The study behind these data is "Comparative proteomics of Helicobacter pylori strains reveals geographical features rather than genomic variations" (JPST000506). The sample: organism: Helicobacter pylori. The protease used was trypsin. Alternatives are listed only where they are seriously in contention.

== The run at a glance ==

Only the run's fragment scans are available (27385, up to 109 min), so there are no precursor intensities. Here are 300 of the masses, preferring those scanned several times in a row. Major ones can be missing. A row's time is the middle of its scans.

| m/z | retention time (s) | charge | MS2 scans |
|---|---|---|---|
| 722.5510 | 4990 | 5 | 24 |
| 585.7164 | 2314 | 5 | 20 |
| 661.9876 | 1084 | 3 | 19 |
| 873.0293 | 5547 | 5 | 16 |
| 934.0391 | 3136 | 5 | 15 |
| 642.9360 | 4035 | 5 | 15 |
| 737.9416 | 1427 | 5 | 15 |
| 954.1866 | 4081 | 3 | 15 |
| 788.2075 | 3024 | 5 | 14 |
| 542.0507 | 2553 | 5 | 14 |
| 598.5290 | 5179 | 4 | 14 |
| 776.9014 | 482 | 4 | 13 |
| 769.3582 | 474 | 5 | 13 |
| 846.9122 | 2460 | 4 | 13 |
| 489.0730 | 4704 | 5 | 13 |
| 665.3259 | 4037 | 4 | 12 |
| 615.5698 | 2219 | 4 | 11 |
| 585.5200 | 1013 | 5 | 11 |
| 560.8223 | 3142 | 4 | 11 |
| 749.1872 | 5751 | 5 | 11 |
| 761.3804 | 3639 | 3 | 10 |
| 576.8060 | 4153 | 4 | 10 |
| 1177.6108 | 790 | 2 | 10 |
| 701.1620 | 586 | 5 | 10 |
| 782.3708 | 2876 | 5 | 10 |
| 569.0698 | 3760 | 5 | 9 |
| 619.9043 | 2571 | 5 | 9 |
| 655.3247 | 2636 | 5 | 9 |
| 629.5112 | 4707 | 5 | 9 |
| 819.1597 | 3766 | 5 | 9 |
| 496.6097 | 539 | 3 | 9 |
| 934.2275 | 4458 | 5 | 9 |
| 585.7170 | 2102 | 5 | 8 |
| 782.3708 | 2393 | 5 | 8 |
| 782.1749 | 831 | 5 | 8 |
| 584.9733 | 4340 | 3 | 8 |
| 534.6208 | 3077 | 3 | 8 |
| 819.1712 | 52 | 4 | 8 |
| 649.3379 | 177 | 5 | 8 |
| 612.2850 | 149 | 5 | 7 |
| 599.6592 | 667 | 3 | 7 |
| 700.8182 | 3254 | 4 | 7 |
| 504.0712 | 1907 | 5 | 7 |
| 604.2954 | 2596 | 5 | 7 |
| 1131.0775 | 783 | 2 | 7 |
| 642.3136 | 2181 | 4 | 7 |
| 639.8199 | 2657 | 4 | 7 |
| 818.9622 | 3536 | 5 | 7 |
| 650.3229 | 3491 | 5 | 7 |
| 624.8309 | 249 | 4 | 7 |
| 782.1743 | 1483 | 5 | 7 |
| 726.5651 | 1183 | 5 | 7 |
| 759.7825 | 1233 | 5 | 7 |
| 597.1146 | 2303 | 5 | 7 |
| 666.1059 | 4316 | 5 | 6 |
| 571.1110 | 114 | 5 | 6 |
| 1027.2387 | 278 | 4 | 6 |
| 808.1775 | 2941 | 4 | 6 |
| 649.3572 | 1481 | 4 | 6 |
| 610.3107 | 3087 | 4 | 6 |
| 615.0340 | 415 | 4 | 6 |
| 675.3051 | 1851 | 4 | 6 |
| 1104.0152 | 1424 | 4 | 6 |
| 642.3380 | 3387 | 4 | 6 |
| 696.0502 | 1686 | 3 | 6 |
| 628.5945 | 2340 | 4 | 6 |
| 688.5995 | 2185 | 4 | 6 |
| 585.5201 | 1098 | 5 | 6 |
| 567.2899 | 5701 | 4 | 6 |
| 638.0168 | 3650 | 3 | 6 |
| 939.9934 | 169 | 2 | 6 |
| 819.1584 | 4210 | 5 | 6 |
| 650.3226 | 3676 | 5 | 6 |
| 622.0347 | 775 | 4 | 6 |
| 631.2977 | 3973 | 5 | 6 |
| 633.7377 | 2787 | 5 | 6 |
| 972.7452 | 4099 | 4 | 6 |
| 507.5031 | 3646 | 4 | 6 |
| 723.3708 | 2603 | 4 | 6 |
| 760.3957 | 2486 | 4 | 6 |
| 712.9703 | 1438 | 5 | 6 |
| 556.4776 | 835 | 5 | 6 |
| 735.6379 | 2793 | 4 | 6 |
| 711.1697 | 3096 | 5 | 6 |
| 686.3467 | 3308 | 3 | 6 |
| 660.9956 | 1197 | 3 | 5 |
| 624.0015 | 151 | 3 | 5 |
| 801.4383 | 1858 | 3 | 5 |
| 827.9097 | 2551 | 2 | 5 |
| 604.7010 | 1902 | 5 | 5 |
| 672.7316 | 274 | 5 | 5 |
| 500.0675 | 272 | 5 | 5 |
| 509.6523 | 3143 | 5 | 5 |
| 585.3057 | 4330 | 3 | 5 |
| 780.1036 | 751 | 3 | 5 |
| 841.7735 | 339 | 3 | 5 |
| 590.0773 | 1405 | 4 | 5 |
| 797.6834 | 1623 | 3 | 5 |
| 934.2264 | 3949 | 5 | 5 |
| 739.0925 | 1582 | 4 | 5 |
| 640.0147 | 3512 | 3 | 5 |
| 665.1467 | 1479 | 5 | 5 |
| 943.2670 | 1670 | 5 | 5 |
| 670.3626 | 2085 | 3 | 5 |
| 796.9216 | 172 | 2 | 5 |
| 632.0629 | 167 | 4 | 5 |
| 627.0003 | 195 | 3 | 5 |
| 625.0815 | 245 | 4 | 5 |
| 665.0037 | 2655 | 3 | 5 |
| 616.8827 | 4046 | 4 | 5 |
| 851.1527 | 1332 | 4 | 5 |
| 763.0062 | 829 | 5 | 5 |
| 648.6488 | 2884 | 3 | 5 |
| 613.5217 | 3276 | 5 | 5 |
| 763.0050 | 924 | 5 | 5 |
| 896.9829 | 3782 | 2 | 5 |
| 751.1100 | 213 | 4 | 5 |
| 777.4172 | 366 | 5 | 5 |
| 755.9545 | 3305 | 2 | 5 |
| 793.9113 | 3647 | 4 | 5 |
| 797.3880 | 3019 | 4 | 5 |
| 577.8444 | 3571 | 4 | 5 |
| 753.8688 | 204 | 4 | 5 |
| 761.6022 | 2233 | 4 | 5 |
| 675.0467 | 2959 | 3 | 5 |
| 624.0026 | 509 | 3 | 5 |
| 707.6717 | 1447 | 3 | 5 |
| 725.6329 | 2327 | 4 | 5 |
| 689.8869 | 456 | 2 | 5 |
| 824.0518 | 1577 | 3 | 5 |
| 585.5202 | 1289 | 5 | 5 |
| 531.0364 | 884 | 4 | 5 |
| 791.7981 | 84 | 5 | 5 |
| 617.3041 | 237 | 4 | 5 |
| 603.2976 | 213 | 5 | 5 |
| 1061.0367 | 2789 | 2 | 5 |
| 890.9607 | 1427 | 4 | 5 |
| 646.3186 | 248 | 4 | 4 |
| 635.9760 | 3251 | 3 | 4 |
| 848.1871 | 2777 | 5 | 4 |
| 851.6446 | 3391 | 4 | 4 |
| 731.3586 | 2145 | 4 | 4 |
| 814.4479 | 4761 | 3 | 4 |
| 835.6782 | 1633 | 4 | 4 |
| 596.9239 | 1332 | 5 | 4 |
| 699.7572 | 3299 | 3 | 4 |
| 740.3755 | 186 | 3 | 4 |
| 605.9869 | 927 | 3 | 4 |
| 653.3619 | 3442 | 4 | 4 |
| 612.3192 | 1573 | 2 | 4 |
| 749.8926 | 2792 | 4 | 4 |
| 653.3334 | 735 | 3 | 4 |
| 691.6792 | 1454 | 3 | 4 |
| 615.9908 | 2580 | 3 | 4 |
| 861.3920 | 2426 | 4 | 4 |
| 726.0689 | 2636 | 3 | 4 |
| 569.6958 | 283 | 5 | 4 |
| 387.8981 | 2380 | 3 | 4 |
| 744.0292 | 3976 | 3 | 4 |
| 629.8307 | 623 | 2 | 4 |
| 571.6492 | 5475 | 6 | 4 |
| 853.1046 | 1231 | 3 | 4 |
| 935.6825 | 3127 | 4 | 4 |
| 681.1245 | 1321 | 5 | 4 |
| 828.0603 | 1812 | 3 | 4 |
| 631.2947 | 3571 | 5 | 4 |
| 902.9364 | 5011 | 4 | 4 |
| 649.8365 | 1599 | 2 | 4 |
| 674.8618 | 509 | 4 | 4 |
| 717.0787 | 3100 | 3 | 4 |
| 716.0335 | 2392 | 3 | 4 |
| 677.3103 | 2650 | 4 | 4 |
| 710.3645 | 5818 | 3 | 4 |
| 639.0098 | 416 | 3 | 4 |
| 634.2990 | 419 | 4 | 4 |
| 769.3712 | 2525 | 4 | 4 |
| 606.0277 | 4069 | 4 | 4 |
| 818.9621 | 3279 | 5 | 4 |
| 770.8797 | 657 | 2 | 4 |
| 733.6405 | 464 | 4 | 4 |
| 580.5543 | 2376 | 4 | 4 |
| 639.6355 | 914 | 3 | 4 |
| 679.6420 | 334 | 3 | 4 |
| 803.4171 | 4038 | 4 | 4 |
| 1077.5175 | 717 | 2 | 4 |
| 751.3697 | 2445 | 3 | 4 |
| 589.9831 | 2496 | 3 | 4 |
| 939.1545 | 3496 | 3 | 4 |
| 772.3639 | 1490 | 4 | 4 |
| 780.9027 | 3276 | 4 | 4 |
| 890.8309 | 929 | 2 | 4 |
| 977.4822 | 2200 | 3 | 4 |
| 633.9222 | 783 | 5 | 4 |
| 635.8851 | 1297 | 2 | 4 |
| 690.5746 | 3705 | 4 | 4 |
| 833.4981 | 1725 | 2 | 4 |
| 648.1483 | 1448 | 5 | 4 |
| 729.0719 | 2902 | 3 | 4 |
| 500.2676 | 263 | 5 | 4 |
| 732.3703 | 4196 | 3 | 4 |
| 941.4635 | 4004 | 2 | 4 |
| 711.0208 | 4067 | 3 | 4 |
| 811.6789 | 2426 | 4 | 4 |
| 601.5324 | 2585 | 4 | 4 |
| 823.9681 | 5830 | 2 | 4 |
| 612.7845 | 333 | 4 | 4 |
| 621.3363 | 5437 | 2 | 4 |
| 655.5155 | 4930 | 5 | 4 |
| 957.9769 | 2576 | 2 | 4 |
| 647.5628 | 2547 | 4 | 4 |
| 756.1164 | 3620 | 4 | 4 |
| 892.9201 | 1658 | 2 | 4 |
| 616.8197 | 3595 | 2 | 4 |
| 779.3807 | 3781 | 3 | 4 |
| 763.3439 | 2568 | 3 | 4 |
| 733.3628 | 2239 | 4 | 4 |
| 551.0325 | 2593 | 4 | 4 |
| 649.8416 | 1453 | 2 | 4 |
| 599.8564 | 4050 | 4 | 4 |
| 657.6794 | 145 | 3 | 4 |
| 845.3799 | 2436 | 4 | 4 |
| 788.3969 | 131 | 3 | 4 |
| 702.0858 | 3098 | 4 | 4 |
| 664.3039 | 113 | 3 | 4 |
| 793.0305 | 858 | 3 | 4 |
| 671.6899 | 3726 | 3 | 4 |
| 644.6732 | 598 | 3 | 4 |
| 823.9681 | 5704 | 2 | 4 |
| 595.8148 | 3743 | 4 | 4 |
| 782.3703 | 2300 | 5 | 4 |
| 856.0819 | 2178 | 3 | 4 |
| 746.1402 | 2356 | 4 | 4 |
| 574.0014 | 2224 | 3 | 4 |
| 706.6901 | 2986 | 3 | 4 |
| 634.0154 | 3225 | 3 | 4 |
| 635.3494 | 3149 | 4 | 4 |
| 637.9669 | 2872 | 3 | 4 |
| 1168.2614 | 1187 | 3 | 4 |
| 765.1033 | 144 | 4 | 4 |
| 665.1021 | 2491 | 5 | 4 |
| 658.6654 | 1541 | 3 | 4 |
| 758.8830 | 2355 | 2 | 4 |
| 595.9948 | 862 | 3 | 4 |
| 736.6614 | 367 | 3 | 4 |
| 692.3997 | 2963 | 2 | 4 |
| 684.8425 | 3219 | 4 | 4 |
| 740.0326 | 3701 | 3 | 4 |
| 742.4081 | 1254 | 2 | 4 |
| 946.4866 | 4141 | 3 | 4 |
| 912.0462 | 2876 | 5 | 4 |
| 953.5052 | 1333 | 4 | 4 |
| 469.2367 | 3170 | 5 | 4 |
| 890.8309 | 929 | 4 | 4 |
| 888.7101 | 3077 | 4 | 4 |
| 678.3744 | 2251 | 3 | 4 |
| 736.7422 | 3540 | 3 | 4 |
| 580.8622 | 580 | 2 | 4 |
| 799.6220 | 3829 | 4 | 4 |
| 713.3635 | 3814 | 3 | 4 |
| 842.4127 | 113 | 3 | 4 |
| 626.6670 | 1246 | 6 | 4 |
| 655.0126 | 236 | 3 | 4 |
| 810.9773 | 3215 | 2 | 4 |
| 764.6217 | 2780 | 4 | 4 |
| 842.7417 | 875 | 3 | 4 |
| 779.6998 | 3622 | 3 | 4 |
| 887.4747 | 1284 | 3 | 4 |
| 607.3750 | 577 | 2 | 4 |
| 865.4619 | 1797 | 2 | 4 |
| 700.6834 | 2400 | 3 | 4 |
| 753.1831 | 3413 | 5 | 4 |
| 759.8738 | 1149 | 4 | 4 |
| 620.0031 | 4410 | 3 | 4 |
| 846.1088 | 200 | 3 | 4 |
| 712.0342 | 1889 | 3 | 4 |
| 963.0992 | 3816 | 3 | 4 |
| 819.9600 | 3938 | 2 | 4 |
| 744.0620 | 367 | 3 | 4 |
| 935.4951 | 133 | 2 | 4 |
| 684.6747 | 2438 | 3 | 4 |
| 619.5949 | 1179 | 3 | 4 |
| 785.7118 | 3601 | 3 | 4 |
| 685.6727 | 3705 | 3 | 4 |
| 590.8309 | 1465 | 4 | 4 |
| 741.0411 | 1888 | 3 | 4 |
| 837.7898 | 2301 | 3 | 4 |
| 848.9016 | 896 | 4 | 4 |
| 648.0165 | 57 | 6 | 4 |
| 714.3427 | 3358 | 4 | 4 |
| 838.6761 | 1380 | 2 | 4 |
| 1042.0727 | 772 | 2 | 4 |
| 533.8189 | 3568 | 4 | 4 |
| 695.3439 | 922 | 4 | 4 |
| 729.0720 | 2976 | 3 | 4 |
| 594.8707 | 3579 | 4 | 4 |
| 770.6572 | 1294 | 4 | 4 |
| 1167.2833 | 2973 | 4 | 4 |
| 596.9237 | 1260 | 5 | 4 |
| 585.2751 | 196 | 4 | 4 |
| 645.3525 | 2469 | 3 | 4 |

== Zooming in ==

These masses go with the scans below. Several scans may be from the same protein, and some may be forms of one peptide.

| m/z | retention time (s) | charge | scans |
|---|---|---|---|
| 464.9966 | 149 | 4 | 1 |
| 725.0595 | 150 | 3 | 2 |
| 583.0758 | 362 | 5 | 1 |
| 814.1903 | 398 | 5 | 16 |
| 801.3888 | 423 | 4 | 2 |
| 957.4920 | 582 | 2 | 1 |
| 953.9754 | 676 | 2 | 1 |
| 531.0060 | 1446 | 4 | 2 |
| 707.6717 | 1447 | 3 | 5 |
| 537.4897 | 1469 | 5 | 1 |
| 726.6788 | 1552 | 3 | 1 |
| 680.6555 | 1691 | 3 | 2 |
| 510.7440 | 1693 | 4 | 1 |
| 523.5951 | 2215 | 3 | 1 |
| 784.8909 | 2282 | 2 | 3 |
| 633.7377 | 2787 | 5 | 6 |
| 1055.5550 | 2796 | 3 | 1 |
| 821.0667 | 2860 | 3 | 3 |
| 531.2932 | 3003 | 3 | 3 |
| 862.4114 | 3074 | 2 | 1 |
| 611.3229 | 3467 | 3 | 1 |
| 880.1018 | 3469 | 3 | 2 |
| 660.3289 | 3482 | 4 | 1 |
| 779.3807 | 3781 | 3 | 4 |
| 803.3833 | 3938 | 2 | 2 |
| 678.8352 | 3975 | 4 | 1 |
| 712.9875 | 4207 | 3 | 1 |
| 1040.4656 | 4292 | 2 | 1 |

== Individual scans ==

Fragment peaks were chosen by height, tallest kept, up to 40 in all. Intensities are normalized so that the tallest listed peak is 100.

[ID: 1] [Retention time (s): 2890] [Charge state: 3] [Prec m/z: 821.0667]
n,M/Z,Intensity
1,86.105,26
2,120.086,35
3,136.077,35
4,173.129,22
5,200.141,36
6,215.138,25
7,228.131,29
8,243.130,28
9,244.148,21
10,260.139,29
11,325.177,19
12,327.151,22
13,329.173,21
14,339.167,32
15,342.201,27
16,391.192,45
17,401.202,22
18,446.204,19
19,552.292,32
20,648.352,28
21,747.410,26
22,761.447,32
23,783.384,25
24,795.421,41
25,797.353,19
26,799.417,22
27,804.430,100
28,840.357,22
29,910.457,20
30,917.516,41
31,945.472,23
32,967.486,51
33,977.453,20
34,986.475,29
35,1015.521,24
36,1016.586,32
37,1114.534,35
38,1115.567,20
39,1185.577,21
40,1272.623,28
Peptide call: NLYLAAETEALSAFGDGSVYLEK
Confidence: fairly confident, 90%
Protein: Biotin carboxylase (EGW01_02270, A0A3N5DD14)
Identified fragments:
y9 967.486
b3 391.192
y7 795.421
a2 200.141
y10 1114.534
imm(Y) 136.077
b2 228.131
y12 1272.623
EALS internal 401.202
y11 1185.577
y8 910.457

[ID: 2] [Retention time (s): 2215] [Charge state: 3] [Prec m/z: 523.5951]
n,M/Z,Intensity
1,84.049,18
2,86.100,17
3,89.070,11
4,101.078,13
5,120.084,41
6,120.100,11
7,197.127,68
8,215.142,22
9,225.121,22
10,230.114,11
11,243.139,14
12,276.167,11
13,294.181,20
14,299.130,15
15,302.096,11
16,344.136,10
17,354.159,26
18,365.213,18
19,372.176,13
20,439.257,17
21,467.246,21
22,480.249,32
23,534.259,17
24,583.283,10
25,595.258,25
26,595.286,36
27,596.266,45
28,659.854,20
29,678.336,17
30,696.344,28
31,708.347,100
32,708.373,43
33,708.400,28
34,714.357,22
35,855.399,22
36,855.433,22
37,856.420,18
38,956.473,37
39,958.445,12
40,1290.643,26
Peptide call: EIEIQTFLDDAFK
Confidence: confident, 99%
Protein: 16S rRNA (Guanine(966)-N(2))-methyltransferase RsmD (B0X41_06020, A0AB36KCH6)
Identified fragments:
y6 708.347
imm(F) 120.084
y8 956.473
y4 480.249
b6-H2O 696.344
b2-H2O 225.121
a2 215.142
y7 855.433
b6 714.357
b4-H2O 467.246
y2 294.181
y3 365.213
y9-NH3^2+ 534.259
b3 372.176
QT internal 230.114
DDA internal 302.096

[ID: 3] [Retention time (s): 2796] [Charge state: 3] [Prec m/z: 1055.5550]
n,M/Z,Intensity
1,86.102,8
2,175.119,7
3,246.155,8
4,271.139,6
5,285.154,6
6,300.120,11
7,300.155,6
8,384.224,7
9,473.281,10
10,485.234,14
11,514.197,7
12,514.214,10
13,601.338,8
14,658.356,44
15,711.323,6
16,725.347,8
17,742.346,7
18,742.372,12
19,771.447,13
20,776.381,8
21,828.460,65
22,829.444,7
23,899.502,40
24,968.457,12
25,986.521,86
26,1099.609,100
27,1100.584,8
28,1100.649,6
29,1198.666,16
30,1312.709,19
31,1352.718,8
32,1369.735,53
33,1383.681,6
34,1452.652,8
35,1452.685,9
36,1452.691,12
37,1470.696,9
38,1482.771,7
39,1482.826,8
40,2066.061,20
Peptide call: DALNASGLKPSDVDSVILGNVLSAGLGQNIAR
Confidence: confident, 99%
Protein: a variant or close relative of Acetyl CoA acetyltransferase (BCM300_00725, A0A238GUZ9)
Identified fragments:
y11 1099.609
y10 986.521
y8 828.460
y14 1369.735
y6 658.356
y9 899.502
b21 2066.061
y13 1312.709
y12 1198.666
b5 485.234
y7 771.447
b15-H2O 1452.691
b8 742.372
y4 473.281
PSDVD internal 514.214
b15 1470.696
b8-NH3 725.347
y15 1482.826
y14-NH3 1352.718
y2 246.155
y5 601.338
b16-H2O^2+ 776.381
LGNV internal 384.224
y1 175.119
b14 1383.681
LGN internal 285.154
b3 300.155
GNV internal 271.139

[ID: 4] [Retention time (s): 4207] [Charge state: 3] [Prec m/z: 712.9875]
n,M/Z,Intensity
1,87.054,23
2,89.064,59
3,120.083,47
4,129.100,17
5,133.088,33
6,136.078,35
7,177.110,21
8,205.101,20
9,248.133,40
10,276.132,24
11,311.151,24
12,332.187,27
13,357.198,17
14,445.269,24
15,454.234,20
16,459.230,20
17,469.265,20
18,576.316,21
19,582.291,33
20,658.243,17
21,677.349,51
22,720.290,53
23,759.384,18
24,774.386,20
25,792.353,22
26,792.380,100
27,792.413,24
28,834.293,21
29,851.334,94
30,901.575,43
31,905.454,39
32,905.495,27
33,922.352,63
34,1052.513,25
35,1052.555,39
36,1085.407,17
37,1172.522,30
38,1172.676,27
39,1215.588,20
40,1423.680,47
Peptide call: [Carbamidomethyl]-AFNSENMAYFIDTMLGQK
Confidence: leaning, 65%
Protein: SH3 domain-containing protein (HG562_00415, A0AAE7TRY4), if the peptide is right
Identified fragments:
y7 792.380
b7 851.334
b8 922.352
b6 720.290
y6 677.349
imm(F) 120.083
a2 248.133
y8 905.454
y9 1052.555
imm(Y) 136.078
y3 332.187
y4 445.269
b2 276.132
imm(N) 87.054
y5 576.316
b7-NH3 834.293
y7-H2O 774.386
y10 1215.588
y1-H2O 129.100
b9 1085.407

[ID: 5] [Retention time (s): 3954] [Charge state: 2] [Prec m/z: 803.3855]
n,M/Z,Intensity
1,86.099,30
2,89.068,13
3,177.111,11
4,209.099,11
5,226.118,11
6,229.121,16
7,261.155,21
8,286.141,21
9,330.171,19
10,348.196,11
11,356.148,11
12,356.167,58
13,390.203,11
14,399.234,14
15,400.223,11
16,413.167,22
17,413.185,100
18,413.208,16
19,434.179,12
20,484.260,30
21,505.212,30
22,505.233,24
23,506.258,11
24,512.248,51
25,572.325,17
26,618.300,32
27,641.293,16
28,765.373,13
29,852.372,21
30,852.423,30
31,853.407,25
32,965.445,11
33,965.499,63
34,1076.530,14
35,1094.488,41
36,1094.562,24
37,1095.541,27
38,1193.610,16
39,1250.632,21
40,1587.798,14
Peptide call: C[Pyro-carbamidomethyl]VLGVELSFLDENK
Confidence: doubtful, 35%
Not ruled out: C[Pyro-carbamidomethyl]VLGVEISFLDENK (doubtful, 35%)
The I/L forms fit the peaks equally well.
Protein: Heme chaperone HemW (C2842_06365, A0AAN1JYY6), if the peptide is right
Identified fragments for the first candidate:
b4 413.185
y8 965.499
b3 356.167
b5 512.248
y5 618.300
imm(L/I) 86.099
a5 484.260
y7 852.423
y4 505.233
y11 1250.632
y2 261.155
GVE internal 286.141
y10 1193.610
VE internal 229.121
b6 641.293
y9-H2O 1076.530
y6 765.373
y3 390.203

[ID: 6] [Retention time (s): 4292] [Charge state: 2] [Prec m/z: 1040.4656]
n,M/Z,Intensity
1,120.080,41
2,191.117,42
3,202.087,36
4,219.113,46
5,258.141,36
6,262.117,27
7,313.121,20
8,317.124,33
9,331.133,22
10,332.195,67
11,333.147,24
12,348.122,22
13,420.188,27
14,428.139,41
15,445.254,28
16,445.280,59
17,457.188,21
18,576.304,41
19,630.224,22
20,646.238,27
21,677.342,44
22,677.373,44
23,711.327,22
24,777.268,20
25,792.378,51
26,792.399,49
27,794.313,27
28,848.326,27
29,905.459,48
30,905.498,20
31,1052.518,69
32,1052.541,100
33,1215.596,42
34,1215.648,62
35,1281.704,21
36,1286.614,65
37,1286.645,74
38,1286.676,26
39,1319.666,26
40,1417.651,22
Peptide call: AFNSENMAYFIDTMLGQK
Confidence: confident, 99%
Protein: SH3 domain-containing protein (HG562_00415, A0AAE7TRY4)
Identified fragments:
y9 1052.541
y11 1286.645
y3 332.195
y4 445.280
y7 792.399
y8 905.459
b2 219.113
y6 677.373
a2 191.117
y10 1215.596
imm(F) 120.080
y2-NH3 258.141
FN internal 262.117
b4 420.188
b6-NH3 646.238
b7 794.313
b8-NH3 848.326
DTM internal 348.122

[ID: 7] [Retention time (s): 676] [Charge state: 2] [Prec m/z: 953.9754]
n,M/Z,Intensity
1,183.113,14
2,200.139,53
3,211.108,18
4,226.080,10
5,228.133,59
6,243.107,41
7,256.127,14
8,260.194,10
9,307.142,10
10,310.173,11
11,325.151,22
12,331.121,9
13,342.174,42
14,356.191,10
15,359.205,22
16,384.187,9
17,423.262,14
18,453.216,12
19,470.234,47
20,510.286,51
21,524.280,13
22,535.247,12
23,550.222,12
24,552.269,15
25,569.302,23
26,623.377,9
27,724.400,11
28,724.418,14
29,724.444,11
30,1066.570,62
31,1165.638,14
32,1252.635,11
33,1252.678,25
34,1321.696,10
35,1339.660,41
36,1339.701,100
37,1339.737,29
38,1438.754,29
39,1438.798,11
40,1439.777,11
Peptide call: [Gln->pyro-Glu]-QNSPTGVQNYLLDAIYK
Confidence: fairly confident, 90%
Protein: TonB-dependent receptor family protein (F7218_04630, A0A7K1P0Z6)
Identified fragments:
y11 1339.737
y3 423.262
b6-H2O 550.222
y2 310.173
b2 226.080
y11-H2O 1321.696

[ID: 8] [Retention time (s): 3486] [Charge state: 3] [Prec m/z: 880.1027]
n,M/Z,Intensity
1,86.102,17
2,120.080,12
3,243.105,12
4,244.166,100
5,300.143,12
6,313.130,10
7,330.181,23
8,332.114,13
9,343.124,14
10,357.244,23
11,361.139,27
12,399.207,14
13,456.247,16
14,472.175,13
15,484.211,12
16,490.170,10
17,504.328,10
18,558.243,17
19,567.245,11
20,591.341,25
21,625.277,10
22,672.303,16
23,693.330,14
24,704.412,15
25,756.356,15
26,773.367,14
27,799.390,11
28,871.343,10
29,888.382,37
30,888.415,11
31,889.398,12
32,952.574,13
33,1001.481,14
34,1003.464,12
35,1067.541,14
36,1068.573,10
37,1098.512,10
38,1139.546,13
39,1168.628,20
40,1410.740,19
Peptide call: TGSDELGLDLGGLNQTDTFISFIPK
Confidence: fairly confident, 90%
Protein: CusA/CzcA family heavy metal efflux RND transporter (C2842_04975, A0AAN1MWU2)
Identified fragments:
y2 244.166
b9 888.382
b4 361.139
y5 591.341
y3 357.244
y10 1168.628
y12 1410.740
b8 773.367
b4-H2O 343.124
b10 1001.481
b5-H2O 472.175
imm(F) 120.080
y4 504.328
b5 490.170

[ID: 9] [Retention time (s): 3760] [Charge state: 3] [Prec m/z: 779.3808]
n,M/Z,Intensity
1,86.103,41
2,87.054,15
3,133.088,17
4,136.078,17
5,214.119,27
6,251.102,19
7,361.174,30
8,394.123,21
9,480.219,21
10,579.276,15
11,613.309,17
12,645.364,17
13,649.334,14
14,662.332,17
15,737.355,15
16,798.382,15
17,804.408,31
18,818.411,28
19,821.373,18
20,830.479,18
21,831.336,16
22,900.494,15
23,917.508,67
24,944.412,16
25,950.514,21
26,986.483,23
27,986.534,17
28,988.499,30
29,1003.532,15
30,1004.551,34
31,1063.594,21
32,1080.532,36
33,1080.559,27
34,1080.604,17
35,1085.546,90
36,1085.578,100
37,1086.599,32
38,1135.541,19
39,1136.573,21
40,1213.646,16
Peptide call: LSNIFENIGFANGQWRDNLK
Confidence: doubtful, 35%
Protein: LlaJI family restriction endonuclease (F7209_01265, A0ABD6HGV7), if the peptide is right
Identified fragments:
b9 988.499
b7 818.411
y5 645.364
imm(N) 87.054

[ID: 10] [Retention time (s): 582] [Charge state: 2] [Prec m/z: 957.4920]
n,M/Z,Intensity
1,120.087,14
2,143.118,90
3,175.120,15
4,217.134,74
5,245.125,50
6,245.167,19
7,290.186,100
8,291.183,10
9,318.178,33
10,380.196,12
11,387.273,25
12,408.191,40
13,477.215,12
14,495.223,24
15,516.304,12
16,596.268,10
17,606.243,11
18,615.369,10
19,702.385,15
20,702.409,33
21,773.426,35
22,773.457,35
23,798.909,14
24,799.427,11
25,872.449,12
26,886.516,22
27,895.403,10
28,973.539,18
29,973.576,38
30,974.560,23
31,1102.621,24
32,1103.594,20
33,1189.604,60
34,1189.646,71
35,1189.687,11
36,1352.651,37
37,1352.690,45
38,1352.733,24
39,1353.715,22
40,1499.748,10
Peptide call: [Carbamidomethyl]-IFPFYSESLASVEVLR
Confidence: leaning, 80%
Protein: Large ribosomal subunit protein bL19 (rplS, P56044), if the peptide is right
Identified fragments:
a2 290.186
a1 143.118
y11 1189.646
y12 1352.690
PFY internal 408.191
y9 973.576
y7 773.457
b2 318.178
y6 702.409
y3 387.273
y10 1102.621
PFYS internal 495.223
y1 175.120
y14^2+ 798.909
y15^2+ 872.449
y13 1499.748

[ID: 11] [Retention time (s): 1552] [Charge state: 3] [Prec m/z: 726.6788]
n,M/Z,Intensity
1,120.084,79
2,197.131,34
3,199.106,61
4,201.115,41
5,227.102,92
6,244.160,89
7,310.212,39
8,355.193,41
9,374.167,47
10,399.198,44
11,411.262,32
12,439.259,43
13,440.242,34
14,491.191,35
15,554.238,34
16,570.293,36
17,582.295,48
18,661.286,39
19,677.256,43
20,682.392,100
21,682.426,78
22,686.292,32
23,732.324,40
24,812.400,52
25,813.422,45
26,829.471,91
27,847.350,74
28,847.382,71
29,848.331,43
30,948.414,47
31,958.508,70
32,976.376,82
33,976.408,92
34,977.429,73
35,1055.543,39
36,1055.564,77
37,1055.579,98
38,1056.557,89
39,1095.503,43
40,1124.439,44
Peptide call: [Carbamidomethyl]-LPMFDADEFPEFPVIEPK
Confidence: tentative, 40%
Protein: Beta sliding clamp (dnaN, A0A238GUR1), if the peptide is right
Identified fragments:
y9 1055.579
b8 976.408
y7 829.471
y2 244.160
y6 682.426
b7 847.350
y8 958.508
EFP internal 374.167
b3 399.198
PMFDAD internal 677.256
y3-H2O 355.193
b6 732.324
b5 661.286
PMFD internal 491.191

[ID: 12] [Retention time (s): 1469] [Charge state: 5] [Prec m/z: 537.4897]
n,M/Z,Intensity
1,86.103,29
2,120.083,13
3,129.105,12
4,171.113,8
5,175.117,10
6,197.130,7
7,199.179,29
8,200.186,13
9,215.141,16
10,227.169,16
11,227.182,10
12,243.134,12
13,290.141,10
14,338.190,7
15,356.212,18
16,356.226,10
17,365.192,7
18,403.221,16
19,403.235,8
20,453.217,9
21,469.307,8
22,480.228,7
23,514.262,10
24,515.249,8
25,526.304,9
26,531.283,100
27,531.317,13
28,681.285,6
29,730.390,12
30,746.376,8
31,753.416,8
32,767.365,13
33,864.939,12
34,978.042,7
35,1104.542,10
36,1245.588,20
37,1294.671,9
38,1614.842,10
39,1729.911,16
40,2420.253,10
Peptide call: LLELLKPFSFSDLSHLNPTQLDR
Confidence: fairly confident, 90%
Protein: a variant or close relative of Glutamate--tRNA ligase 1 (gltX1, P96551)
Identified fragments:
y4 531.283
a2 199.179
b3 356.212
b2 227.169
imm(F) 120.083
y1 175.117
y2 290.141
y4-NH3 514.262
b4 469.307
y3 403.235
y6^2+ 365.192
b17^2+ 978.042
PFSFSD internal 681.285

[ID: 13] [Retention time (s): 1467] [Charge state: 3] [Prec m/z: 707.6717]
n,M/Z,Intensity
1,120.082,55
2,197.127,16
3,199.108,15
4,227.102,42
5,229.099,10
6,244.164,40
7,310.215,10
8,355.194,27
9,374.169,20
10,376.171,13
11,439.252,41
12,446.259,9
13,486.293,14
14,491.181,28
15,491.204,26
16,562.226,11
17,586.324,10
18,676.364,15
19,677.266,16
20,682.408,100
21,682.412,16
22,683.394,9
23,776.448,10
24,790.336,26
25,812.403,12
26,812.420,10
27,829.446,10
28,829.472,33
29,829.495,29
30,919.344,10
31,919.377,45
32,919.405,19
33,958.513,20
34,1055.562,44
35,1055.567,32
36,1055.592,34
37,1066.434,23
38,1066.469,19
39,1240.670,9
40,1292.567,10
Peptide call: LPMFDADEFPEFPVIEPK
Confidence: fairly confident, 90%
Protein: Beta sliding clamp (dnaN, A0A238GUR1)
Identified fragments:
imm(F) 120.082
b8 919.377
PVIE internal 439.252
y2 244.164
y7 829.472
y9 1055.567
y3-H2O 355.194
b7 790.336
y8 958.513
EFP internal 374.169
b9 1066.469
y6 682.412
y4 486.293
PMFDA internal 562.226
b11 1292.567

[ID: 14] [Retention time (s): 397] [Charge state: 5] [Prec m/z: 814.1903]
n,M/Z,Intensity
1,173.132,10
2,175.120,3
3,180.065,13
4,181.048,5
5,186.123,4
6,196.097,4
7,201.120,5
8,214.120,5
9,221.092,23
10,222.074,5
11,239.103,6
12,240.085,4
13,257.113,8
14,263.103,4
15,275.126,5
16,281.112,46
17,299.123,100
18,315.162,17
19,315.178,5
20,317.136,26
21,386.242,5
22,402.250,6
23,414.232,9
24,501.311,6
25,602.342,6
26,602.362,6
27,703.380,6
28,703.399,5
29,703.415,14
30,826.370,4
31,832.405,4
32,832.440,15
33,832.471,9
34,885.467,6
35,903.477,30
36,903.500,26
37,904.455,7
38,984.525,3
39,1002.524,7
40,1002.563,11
Peptide call: not identified

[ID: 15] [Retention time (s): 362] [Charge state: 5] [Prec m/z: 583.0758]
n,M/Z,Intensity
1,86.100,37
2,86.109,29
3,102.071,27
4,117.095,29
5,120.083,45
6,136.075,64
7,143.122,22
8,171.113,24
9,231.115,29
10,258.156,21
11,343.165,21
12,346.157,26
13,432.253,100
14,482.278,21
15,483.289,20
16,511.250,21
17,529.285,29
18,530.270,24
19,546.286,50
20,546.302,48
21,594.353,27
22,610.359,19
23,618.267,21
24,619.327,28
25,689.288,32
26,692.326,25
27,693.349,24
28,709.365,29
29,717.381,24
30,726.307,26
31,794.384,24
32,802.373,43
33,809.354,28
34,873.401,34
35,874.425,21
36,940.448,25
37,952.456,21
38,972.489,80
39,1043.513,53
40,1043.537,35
Peptide call: VAIAHHLDDAVE[Carbamidomethyl]SFFMNFTYNGSLR
Confidence: doubtful, 15%
Not ruled out: VAIAHHLDDAVESFFM[Carbamidomethyl]NFTYNGSLR (doubtful, 10%)
The fragments leave the site open.
Protein: tRNA 2-thiocytidine(32) synthetase TtcA (B0X69_00150, A0A4Y4XCN1), if the peptide is right
Identified fragments for the first candidate:
y4 432.253
b9 972.489
imm(Y) 136.075
y5 546.302
imm(F) 120.083
b10 1043.537
y6 709.365
y8-NH3 940.448
y6-NH3 692.326
b2 171.113

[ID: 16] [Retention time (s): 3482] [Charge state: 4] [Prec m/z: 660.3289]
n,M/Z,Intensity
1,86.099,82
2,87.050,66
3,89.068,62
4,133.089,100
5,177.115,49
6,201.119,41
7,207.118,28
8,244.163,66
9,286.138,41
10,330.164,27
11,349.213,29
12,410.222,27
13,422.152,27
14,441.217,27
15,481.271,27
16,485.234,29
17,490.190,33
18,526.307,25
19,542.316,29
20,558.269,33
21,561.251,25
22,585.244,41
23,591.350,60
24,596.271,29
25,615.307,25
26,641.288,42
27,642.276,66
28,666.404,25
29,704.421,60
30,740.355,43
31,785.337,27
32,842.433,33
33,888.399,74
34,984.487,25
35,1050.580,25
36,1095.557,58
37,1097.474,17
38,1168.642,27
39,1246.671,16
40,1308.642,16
Same neutral mass as scan 8, at another charge and at about the same time. Shared peaks include that scan's b9, y2, y5 and y10.
Peptide call: TGSDELGLDLGGLNQTDTFISFIPK
Confidence: tentative, 60%
Protein: CusA/CzcA family heavy metal efflux RND transporter (C2842_04975, A0AAN1MWU2), if the peptide is right
Identified fragments:
imm(L/I) 86.099
b9 888.399
y2 244.163
b7-H2O 642.276
y5 591.350
y6 704.421
GLD internal 286.138
b6-H2O 585.244
y10 1168.642

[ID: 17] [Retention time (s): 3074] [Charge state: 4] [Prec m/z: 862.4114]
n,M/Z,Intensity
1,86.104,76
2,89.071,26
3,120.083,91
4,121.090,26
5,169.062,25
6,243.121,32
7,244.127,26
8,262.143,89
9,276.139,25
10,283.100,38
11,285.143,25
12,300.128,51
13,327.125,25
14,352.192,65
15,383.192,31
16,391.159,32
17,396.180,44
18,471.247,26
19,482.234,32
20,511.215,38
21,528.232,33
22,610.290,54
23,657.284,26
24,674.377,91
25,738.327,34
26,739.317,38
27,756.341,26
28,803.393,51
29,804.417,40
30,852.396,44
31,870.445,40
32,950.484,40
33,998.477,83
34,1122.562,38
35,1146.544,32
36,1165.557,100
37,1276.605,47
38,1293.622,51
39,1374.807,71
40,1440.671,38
Peptide call: unknown

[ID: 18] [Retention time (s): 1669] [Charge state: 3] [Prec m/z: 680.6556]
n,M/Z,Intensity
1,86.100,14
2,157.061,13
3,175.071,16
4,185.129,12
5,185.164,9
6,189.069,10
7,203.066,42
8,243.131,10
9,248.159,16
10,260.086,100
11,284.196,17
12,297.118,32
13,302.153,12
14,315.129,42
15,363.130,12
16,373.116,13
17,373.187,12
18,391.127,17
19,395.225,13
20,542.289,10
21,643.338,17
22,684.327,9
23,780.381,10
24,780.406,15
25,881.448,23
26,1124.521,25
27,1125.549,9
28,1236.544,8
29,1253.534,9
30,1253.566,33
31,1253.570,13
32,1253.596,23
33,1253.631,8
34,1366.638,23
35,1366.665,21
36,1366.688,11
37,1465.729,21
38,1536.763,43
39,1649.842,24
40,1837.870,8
Peptide call: SDGMLAVIENETHTFFTK
Confidence: confident, 99%
Protein: a variant or close relative of Beta sliding clamp (dnaN, A0A238GUR1)
Identified fragments:
b3 260.086
y13 1536.763
b2 203.066
y9 1124.521
y14 1649.842
y7 881.448
y12 1465.729
y11 1366.665
y5 643.338
LAV internal 284.196
b4 391.127
a2 175.071
y2 248.159
y6 780.406
y3 395.225
y10 1253.570
b4-H2O 373.116
a4 363.130
LA internal 185.129
GML internal 302.153
GMLA internal 373.187
GM internal 189.069
y4 542.289
IE internal 243.131
y10-NH3 1236.544
y16 1837.870

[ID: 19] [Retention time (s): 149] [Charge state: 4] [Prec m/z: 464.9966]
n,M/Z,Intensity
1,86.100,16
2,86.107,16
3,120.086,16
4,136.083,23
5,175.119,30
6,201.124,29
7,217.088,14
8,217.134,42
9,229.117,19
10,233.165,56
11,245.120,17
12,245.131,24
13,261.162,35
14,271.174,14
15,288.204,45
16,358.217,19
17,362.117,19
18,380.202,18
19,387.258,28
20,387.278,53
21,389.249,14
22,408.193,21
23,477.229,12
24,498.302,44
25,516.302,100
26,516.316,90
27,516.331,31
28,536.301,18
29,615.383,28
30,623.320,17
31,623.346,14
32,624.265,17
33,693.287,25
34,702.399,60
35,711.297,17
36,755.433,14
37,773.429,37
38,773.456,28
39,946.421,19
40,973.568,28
Peptide call: IFPFYSESLASVEVLR
Confidence: confident, 99%
Protein: Large ribosomal subunit protein bL19 (rplS, P56044)
Identified fragments:
y4 516.316
a2 233.165
y3 387.278
y2 288.204
y4-H2O 498.302
FP-CO internal 217.134
b2 261.162
y1 175.119
SL internal 201.124
y7 773.456
y5 615.383
y9 973.568
FP internal 245.131
PFY internal 408.193
b3 358.217
PFYSE internal 624.265
PFYSES internal 711.297
y2-NH3 271.174
y7-H2O 755.433

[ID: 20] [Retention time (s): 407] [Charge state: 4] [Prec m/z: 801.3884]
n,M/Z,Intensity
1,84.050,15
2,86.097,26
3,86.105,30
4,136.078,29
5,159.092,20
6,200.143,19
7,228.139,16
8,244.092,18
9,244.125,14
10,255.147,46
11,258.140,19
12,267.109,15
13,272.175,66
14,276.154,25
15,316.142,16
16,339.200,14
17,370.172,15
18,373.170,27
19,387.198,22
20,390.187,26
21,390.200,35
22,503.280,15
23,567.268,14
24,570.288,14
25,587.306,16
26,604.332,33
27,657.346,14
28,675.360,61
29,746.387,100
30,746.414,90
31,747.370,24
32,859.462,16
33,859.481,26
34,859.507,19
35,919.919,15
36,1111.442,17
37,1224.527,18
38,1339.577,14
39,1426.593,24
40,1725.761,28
Peptide call: WLSDLC[Carbamidomethyl]QEQGIEHEIIYTQIAATINEK
Confidence: fairly confident, 90%
Protein: tRNA 2-thiocytidine(32) synthetase TtcA (B0X69_00150, A0A4Y4XCN1)
Identified fragments:
y7 746.414
a2 272.175
y6 675.360
y3 390.200
y5 604.332
imm(Y) 136.078
b14 1725.761
y3-NH3 373.170
y8 859.481
imm(L/I) 86.097
y2 276.154
b3 387.198
imm(W) 159.092
y2-H2O 258.140
NE internal 244.092
y5-NH3 587.306
b15^2+ 919.919
EH internal 267.109
y4 503.280
y6-H2O 657.346

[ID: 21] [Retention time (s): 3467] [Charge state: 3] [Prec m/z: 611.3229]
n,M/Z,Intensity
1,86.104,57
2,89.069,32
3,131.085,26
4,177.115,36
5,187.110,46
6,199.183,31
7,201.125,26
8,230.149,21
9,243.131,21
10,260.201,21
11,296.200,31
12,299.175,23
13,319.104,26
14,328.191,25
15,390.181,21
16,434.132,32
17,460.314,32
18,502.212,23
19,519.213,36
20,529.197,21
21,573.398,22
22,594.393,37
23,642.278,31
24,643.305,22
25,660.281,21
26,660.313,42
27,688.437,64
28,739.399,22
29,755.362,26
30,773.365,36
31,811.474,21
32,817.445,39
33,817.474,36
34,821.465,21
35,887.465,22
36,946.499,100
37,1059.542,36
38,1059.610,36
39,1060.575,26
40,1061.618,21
Peptide call: SAC[Carbamidomethyl]DILLLEEDLSLLK
Confidence: confident, 99%
Protein: Copper-transporting ATPase (C2R72_01265, A0A2T6VV17)
Identified fragments:
y8 946.499
y6 688.437
b6 660.313
y7 817.474
y9 1059.610
y4 460.314
b4 434.132
b3 319.104
b7-H2O 755.362
y5 573.398
y2 260.201

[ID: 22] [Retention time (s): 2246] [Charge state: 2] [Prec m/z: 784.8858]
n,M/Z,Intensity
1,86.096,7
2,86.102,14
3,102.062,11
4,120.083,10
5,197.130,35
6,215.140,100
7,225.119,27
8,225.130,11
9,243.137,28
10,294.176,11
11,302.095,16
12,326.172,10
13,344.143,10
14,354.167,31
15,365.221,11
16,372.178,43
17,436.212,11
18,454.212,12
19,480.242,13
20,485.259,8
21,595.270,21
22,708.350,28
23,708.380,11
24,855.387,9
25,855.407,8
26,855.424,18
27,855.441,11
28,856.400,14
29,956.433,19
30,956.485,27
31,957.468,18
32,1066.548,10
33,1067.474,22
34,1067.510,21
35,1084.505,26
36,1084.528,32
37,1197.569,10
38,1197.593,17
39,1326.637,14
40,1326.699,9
Same neutral mass as scan 2, at another charge. Shared peaks include scan 2's b3, y2, y3, y4, y6, y7 and y8.
Peptide call: EIEIQTFLDDAFK
Confidence: confident, 99%
Protein: 16S rRNA (Guanine(966)-N(2))-methyltransferase RsmD (B0X41_06020, A0AB36KCH6)
Identified fragments:
a2 215.140
b3 372.178
y9 1084.528
b3-H2O 354.167
y6 708.350
b2 243.137
b2-H2O 225.119
y8 956.485
y5 595.270
y9-NH3 1067.510
y7 855.424
y10 1197.593
DDA internal 302.095
y11 1326.637
y4 480.242
y3 365.221
y2 294.176
imm(F) 120.083
LDD internal 344.143
b4 485.259
imm(L/I) 86.096

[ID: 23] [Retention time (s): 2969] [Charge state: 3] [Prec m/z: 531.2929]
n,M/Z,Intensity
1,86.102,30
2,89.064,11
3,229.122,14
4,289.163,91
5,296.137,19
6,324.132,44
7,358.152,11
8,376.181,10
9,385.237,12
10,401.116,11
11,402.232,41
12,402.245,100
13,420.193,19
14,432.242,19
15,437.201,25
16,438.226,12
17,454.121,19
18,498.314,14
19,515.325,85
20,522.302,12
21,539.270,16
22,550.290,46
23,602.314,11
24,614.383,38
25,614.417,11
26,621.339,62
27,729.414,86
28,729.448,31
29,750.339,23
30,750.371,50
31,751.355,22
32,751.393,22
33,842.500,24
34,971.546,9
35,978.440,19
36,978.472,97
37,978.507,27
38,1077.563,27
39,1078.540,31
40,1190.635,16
Peptide call: H[Carbamidomethyl]ELIAEIDVLLGGR
Confidence: tentative, 50%
Not ruled out: [Carbamidomethyl]-HELIAEIDVLLGGR (doubtful, 15%); HE[Carbamidomethyl]LIAEIDVLLGGR (doubtful, 10%)
The fragments leave the site open.
Protein: ATP-dependent zinc metalloprotease FtsH (ftsH, P71408), if the peptide is right
Identified fragments for the first candidate:
y4 402.245
b8 978.472
y3 289.163
y7 729.414
y5 515.325
b5 621.339
b6 750.371
b4 550.290
b2 324.132
y6 614.383
b9 1077.563
y8 842.500
a2 296.137
b7^2+ 432.242
b10 1190.635
b9^2+ 539.270
a4 522.302
y9 971.546

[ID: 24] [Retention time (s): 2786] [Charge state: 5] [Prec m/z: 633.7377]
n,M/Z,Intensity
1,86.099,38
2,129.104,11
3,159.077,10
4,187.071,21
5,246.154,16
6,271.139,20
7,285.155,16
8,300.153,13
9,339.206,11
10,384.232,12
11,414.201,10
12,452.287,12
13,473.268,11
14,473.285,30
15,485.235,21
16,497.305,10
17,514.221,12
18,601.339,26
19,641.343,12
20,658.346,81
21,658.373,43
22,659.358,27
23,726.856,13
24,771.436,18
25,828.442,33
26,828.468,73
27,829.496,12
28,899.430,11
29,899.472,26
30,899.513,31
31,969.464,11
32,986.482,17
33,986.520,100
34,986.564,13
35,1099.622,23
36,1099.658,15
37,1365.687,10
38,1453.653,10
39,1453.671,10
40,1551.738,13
Same neutral mass as scan 3, at another charge and at about the same time. Shared peaks include that scan's y2, y4, y5, y7, y8, y9, y10 and y11.
Peptide call: DALNASGLKPSDVDSVILGNVLSAGLGQNIAR
Confidence: fairly confident, 90%
Protein: a variant or close relative of Acetyl CoA acetyltransferase (BCM300_00725, A0A238GUZ9)
Identified fragments:
y10 986.520
y8 828.468
y6 658.373
y9 899.513
y4 473.285
y5 601.339
y11 1099.622
b2 187.071
b5 485.235
GNV internal 271.139
y7 771.436
LGN internal 285.155
y2 246.154
b3 300.153
b15-H2O^2+ 726.856
b16-H2O 1551.738
y6-NH3 641.343
b14-H2O 1365.687
a2 159.077
b15-NH3 1453.671
b4 414.201

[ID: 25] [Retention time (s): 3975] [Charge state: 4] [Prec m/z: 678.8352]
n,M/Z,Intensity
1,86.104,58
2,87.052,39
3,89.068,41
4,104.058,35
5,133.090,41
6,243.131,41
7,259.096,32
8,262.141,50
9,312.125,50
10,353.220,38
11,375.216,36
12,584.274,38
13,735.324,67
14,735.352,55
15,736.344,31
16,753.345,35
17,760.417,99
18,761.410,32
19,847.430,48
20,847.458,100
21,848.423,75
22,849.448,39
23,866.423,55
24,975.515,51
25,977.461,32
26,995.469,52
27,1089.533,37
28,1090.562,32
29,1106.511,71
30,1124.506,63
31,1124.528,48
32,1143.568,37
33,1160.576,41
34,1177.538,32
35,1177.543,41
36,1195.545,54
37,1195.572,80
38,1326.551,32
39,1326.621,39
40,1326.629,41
Peptide call: ESNAHTLIEEAMLLANQSSANLLDK
Confidence: confident, 99%
Protein: VacB/RNase II family 3'-5' exoribonuclease (HG562_06125, A0AAE7P5V4)
Identified fragments:
y8 847.458
y7 760.417
b11 1195.572
b8-H2O 848.423
b10-H2O 1106.511
b7-H2O 735.352
b8 866.423
b9 995.469
y9 975.515
y2 262.141
b6-NH3^2+ 312.125
b10 1124.528
y11 1160.576
b11-H2O 1177.543
b12 1326.621
y10 1089.533
y11-NH3 1143.568
b7 753.345
b9-H2O 977.461

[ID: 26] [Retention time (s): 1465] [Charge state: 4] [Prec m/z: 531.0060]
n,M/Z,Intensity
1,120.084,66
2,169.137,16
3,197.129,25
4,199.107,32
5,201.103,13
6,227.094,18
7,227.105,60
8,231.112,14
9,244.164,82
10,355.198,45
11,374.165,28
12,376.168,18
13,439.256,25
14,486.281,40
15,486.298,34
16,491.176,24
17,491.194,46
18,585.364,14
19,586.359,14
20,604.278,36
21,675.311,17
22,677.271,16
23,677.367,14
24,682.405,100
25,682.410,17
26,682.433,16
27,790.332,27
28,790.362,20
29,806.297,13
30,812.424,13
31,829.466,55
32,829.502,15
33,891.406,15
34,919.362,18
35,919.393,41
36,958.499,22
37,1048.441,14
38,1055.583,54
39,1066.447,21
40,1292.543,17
Peptide call: no peptide assigned

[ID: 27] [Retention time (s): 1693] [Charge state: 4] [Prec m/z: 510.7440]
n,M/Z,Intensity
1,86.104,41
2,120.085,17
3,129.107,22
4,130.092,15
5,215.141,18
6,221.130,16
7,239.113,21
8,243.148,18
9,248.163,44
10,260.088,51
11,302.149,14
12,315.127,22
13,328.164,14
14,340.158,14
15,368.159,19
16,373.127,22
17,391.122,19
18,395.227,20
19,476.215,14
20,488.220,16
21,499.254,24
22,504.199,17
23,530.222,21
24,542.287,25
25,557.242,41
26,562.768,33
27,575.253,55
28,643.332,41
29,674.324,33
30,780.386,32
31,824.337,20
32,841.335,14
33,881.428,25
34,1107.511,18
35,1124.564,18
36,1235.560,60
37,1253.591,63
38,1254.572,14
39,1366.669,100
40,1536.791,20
Same neutral mass as scan 18, in a different charge state and at about the same time. Recurring here: that scan's b3, b4, y2, y3, y4, y10, y11 and y13.
Peptide call: SDGMLAVIENETHTFFTK
Confidence: confident, 99%
Protein: a variant or close relative of Beta sliding clamp (dnaN, A0A238GUR1)
Identified fragments:
y11 1366.669
y10 1253.591
y10-H2O 1235.560
b6 575.253
b3 260.088
y2 248.163
b6-H2O 557.242
b7 674.324
y9^2+ 562.768
y4 542.287
TH internal 239.113
y13 1536.791
y3 395.227
ETH internal 368.159
b4 391.122
y9-NH3 1107.511

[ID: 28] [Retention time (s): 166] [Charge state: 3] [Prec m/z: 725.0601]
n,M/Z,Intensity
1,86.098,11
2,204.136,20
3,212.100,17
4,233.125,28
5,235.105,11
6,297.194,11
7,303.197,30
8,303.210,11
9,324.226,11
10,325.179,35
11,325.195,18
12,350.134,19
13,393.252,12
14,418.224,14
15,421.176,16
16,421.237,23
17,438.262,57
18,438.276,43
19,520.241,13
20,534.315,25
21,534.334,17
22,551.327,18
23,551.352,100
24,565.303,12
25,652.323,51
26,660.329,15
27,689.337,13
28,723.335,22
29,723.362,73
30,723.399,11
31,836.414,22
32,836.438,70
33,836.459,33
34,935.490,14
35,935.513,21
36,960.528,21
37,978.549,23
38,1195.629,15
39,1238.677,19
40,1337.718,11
Peptide call: NPLLIPVSSGPYVIASFDVGK
Confidence: confident, 99%
Protein: Extracellular solute-binding protein (RGC63_05710, A0AAW9KPS0)
Identified fragments:
b5 551.352
y7 723.362
y6 652.323
b4 438.276
b3 325.179
y8 836.459
y3 303.197
b10 978.549
b4-NH3 421.237
y9 935.513
b10-H2O 960.528
y2 204.136
SFD internal 350.134
b12 1238.677
b2 212.100
b5-NH3 534.334
y11 1195.629
y4 418.224
y5 565.303
imm(L/I) 86.098
a3 297.194
b13 1337.718
SF internal 235.105
PLL internal 324.226

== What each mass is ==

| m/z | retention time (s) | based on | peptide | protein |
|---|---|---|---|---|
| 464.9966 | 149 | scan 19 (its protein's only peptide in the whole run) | IFPFYSESLASVEVLR | rplS (rests on one peptide) |
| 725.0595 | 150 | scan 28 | NPLLIPVSSGPYVIASFDVGK | Extracellular solute-binding protein (A0AAW9KPS0) |
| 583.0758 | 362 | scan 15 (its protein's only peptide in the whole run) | VAIAHHLDDAVE[Carbamidomethyl]SFFMNFTYNGSLR (only a guess) | tRNA 2-thiocytidine(32) synthetase TtcA (A0A4Y4XCN1), if the peptide is right (rests on one peptide) |
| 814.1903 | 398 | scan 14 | unassigned | - |
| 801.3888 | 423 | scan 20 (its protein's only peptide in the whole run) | WLSDLC[Carbamidomethyl]QEQGIEHEIIYTQIAATINEK | tRNA 2-thiocytidine(32) synthetase TtcA (A0A4Y4XCN1) (rests on one peptide) |
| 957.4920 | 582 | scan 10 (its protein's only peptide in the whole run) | [Carbamidomethyl]-IFPFYSESLASVEVLR (uncertain) | rplS, if the peptide is right (rests on one peptide) |
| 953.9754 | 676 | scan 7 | [Gln->pyro-Glu]-QNSPTGVQNYLLDAIYK | TonB-dependent receptor family protein (A0A7K1P0Z6) |
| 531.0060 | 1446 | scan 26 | unassigned | - |
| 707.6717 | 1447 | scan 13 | LPMFDADEFPEFPVIEPK | dnaN |
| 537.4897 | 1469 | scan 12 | LLELLKPFSFSDLSHLNPTQLDR | a variant or close relative of gltX1 |
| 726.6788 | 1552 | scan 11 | [Carbamidomethyl]-LPMFDADEFPEFPVIEPK (only a guess) | dnaN, if the peptide is right |
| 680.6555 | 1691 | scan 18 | SDGMLAVIENETHTFFTK | a variant or close relative of dnaN |
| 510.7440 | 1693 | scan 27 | SDGMLAVIENETHTFFTK | a variant or close relative of dnaN |
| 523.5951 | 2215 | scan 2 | EIEIQTFLDDAFK | 16S rRNA (Guanine(966)-N(2))-methyltransferase RsmD (A0AB36KCH6) |
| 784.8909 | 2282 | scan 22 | EIEIQTFLDDAFK | 16S rRNA (Guanine(966)-N(2))-methyltransferase RsmD (A0AB36KCH6) |
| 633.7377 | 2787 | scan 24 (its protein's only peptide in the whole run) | DALNASGLKPSDVDSVILGNVLSAGLGQNIAR | a variant or close relative of Acetyl CoA acetyltransferase (A0A238GUZ9) (rests on one peptide) |
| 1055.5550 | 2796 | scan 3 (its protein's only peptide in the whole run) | DALNASGLKPSDVDSVILGNVLSAGLGQNIAR | a variant or close relative of Acetyl CoA acetyltransferase (A0A238GUZ9) (rests on one peptide) |
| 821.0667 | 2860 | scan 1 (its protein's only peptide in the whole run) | NLYLAAETEALSAFGDGSVYLEK | Biotin carboxylase (A0A3N5DD14) (rests on one peptide) |
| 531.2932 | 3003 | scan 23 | H[Carbamidomethyl]ELIAEIDVLLGGR (only a guess) | ftsH, if the peptide is right |
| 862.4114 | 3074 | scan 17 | unassigned | - |
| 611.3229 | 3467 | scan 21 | SAC[Carbamidomethyl]DILLLEEDLSLLK | Copper-transporting ATPase (A0A2T6VV17) |
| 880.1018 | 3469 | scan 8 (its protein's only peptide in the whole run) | TGSDELGLDLGGLNQTDTFISFIPK | CusA/CzcA family heavy metal efflux RND transporter (A0AAN1MWU2) (rests on one peptide) |
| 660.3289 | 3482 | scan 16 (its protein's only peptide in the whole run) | TGSDELGLDLGGLNQTDTFISFIPK (uncertain) | CusA/CzcA family heavy metal efflux RND transporter (A0AAN1MWU2), if the peptide is right (rests on one peptide) |
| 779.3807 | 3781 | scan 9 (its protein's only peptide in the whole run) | LSNIFENIGFANGQWRDNLK (only a guess) | LlaJI family restriction endonuclease (A0ABD6HGV7), if the peptide is right (rests on one peptide) |
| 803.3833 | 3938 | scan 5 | C[Pyro-carbamidomethyl]VLGVELSFLDENK (only a guess) | Heme chaperone HemW (A0AAN1JYY6), if the peptide is right |
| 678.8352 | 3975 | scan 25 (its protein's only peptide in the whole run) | ESNAHTLIEEAMLLANQSSANLLDK | VacB/RNase II family 3'-5' exoribonuclease (A0AAE7P5V4) (rests on one peptide) |
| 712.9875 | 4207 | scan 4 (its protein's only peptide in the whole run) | [Carbamidomethyl]-AFNSENMAYFIDTMLGQK (uncertain) | SH3 domain-containing protein (A0AAE7TRY4), if the peptide is right (rests on one peptide) |
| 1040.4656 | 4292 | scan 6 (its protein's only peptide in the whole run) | AFNSENMAYFIDTMLGQK | SH3 domain-containing protein (A0AAE7TRY4) (rests on one peptide) |

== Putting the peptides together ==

- Scans 13, 18 and 27: 2 peptides of Beta sliding clamp (dnaN, A0A238GUR1) or of its close relatives. Scan 11 may belong here too.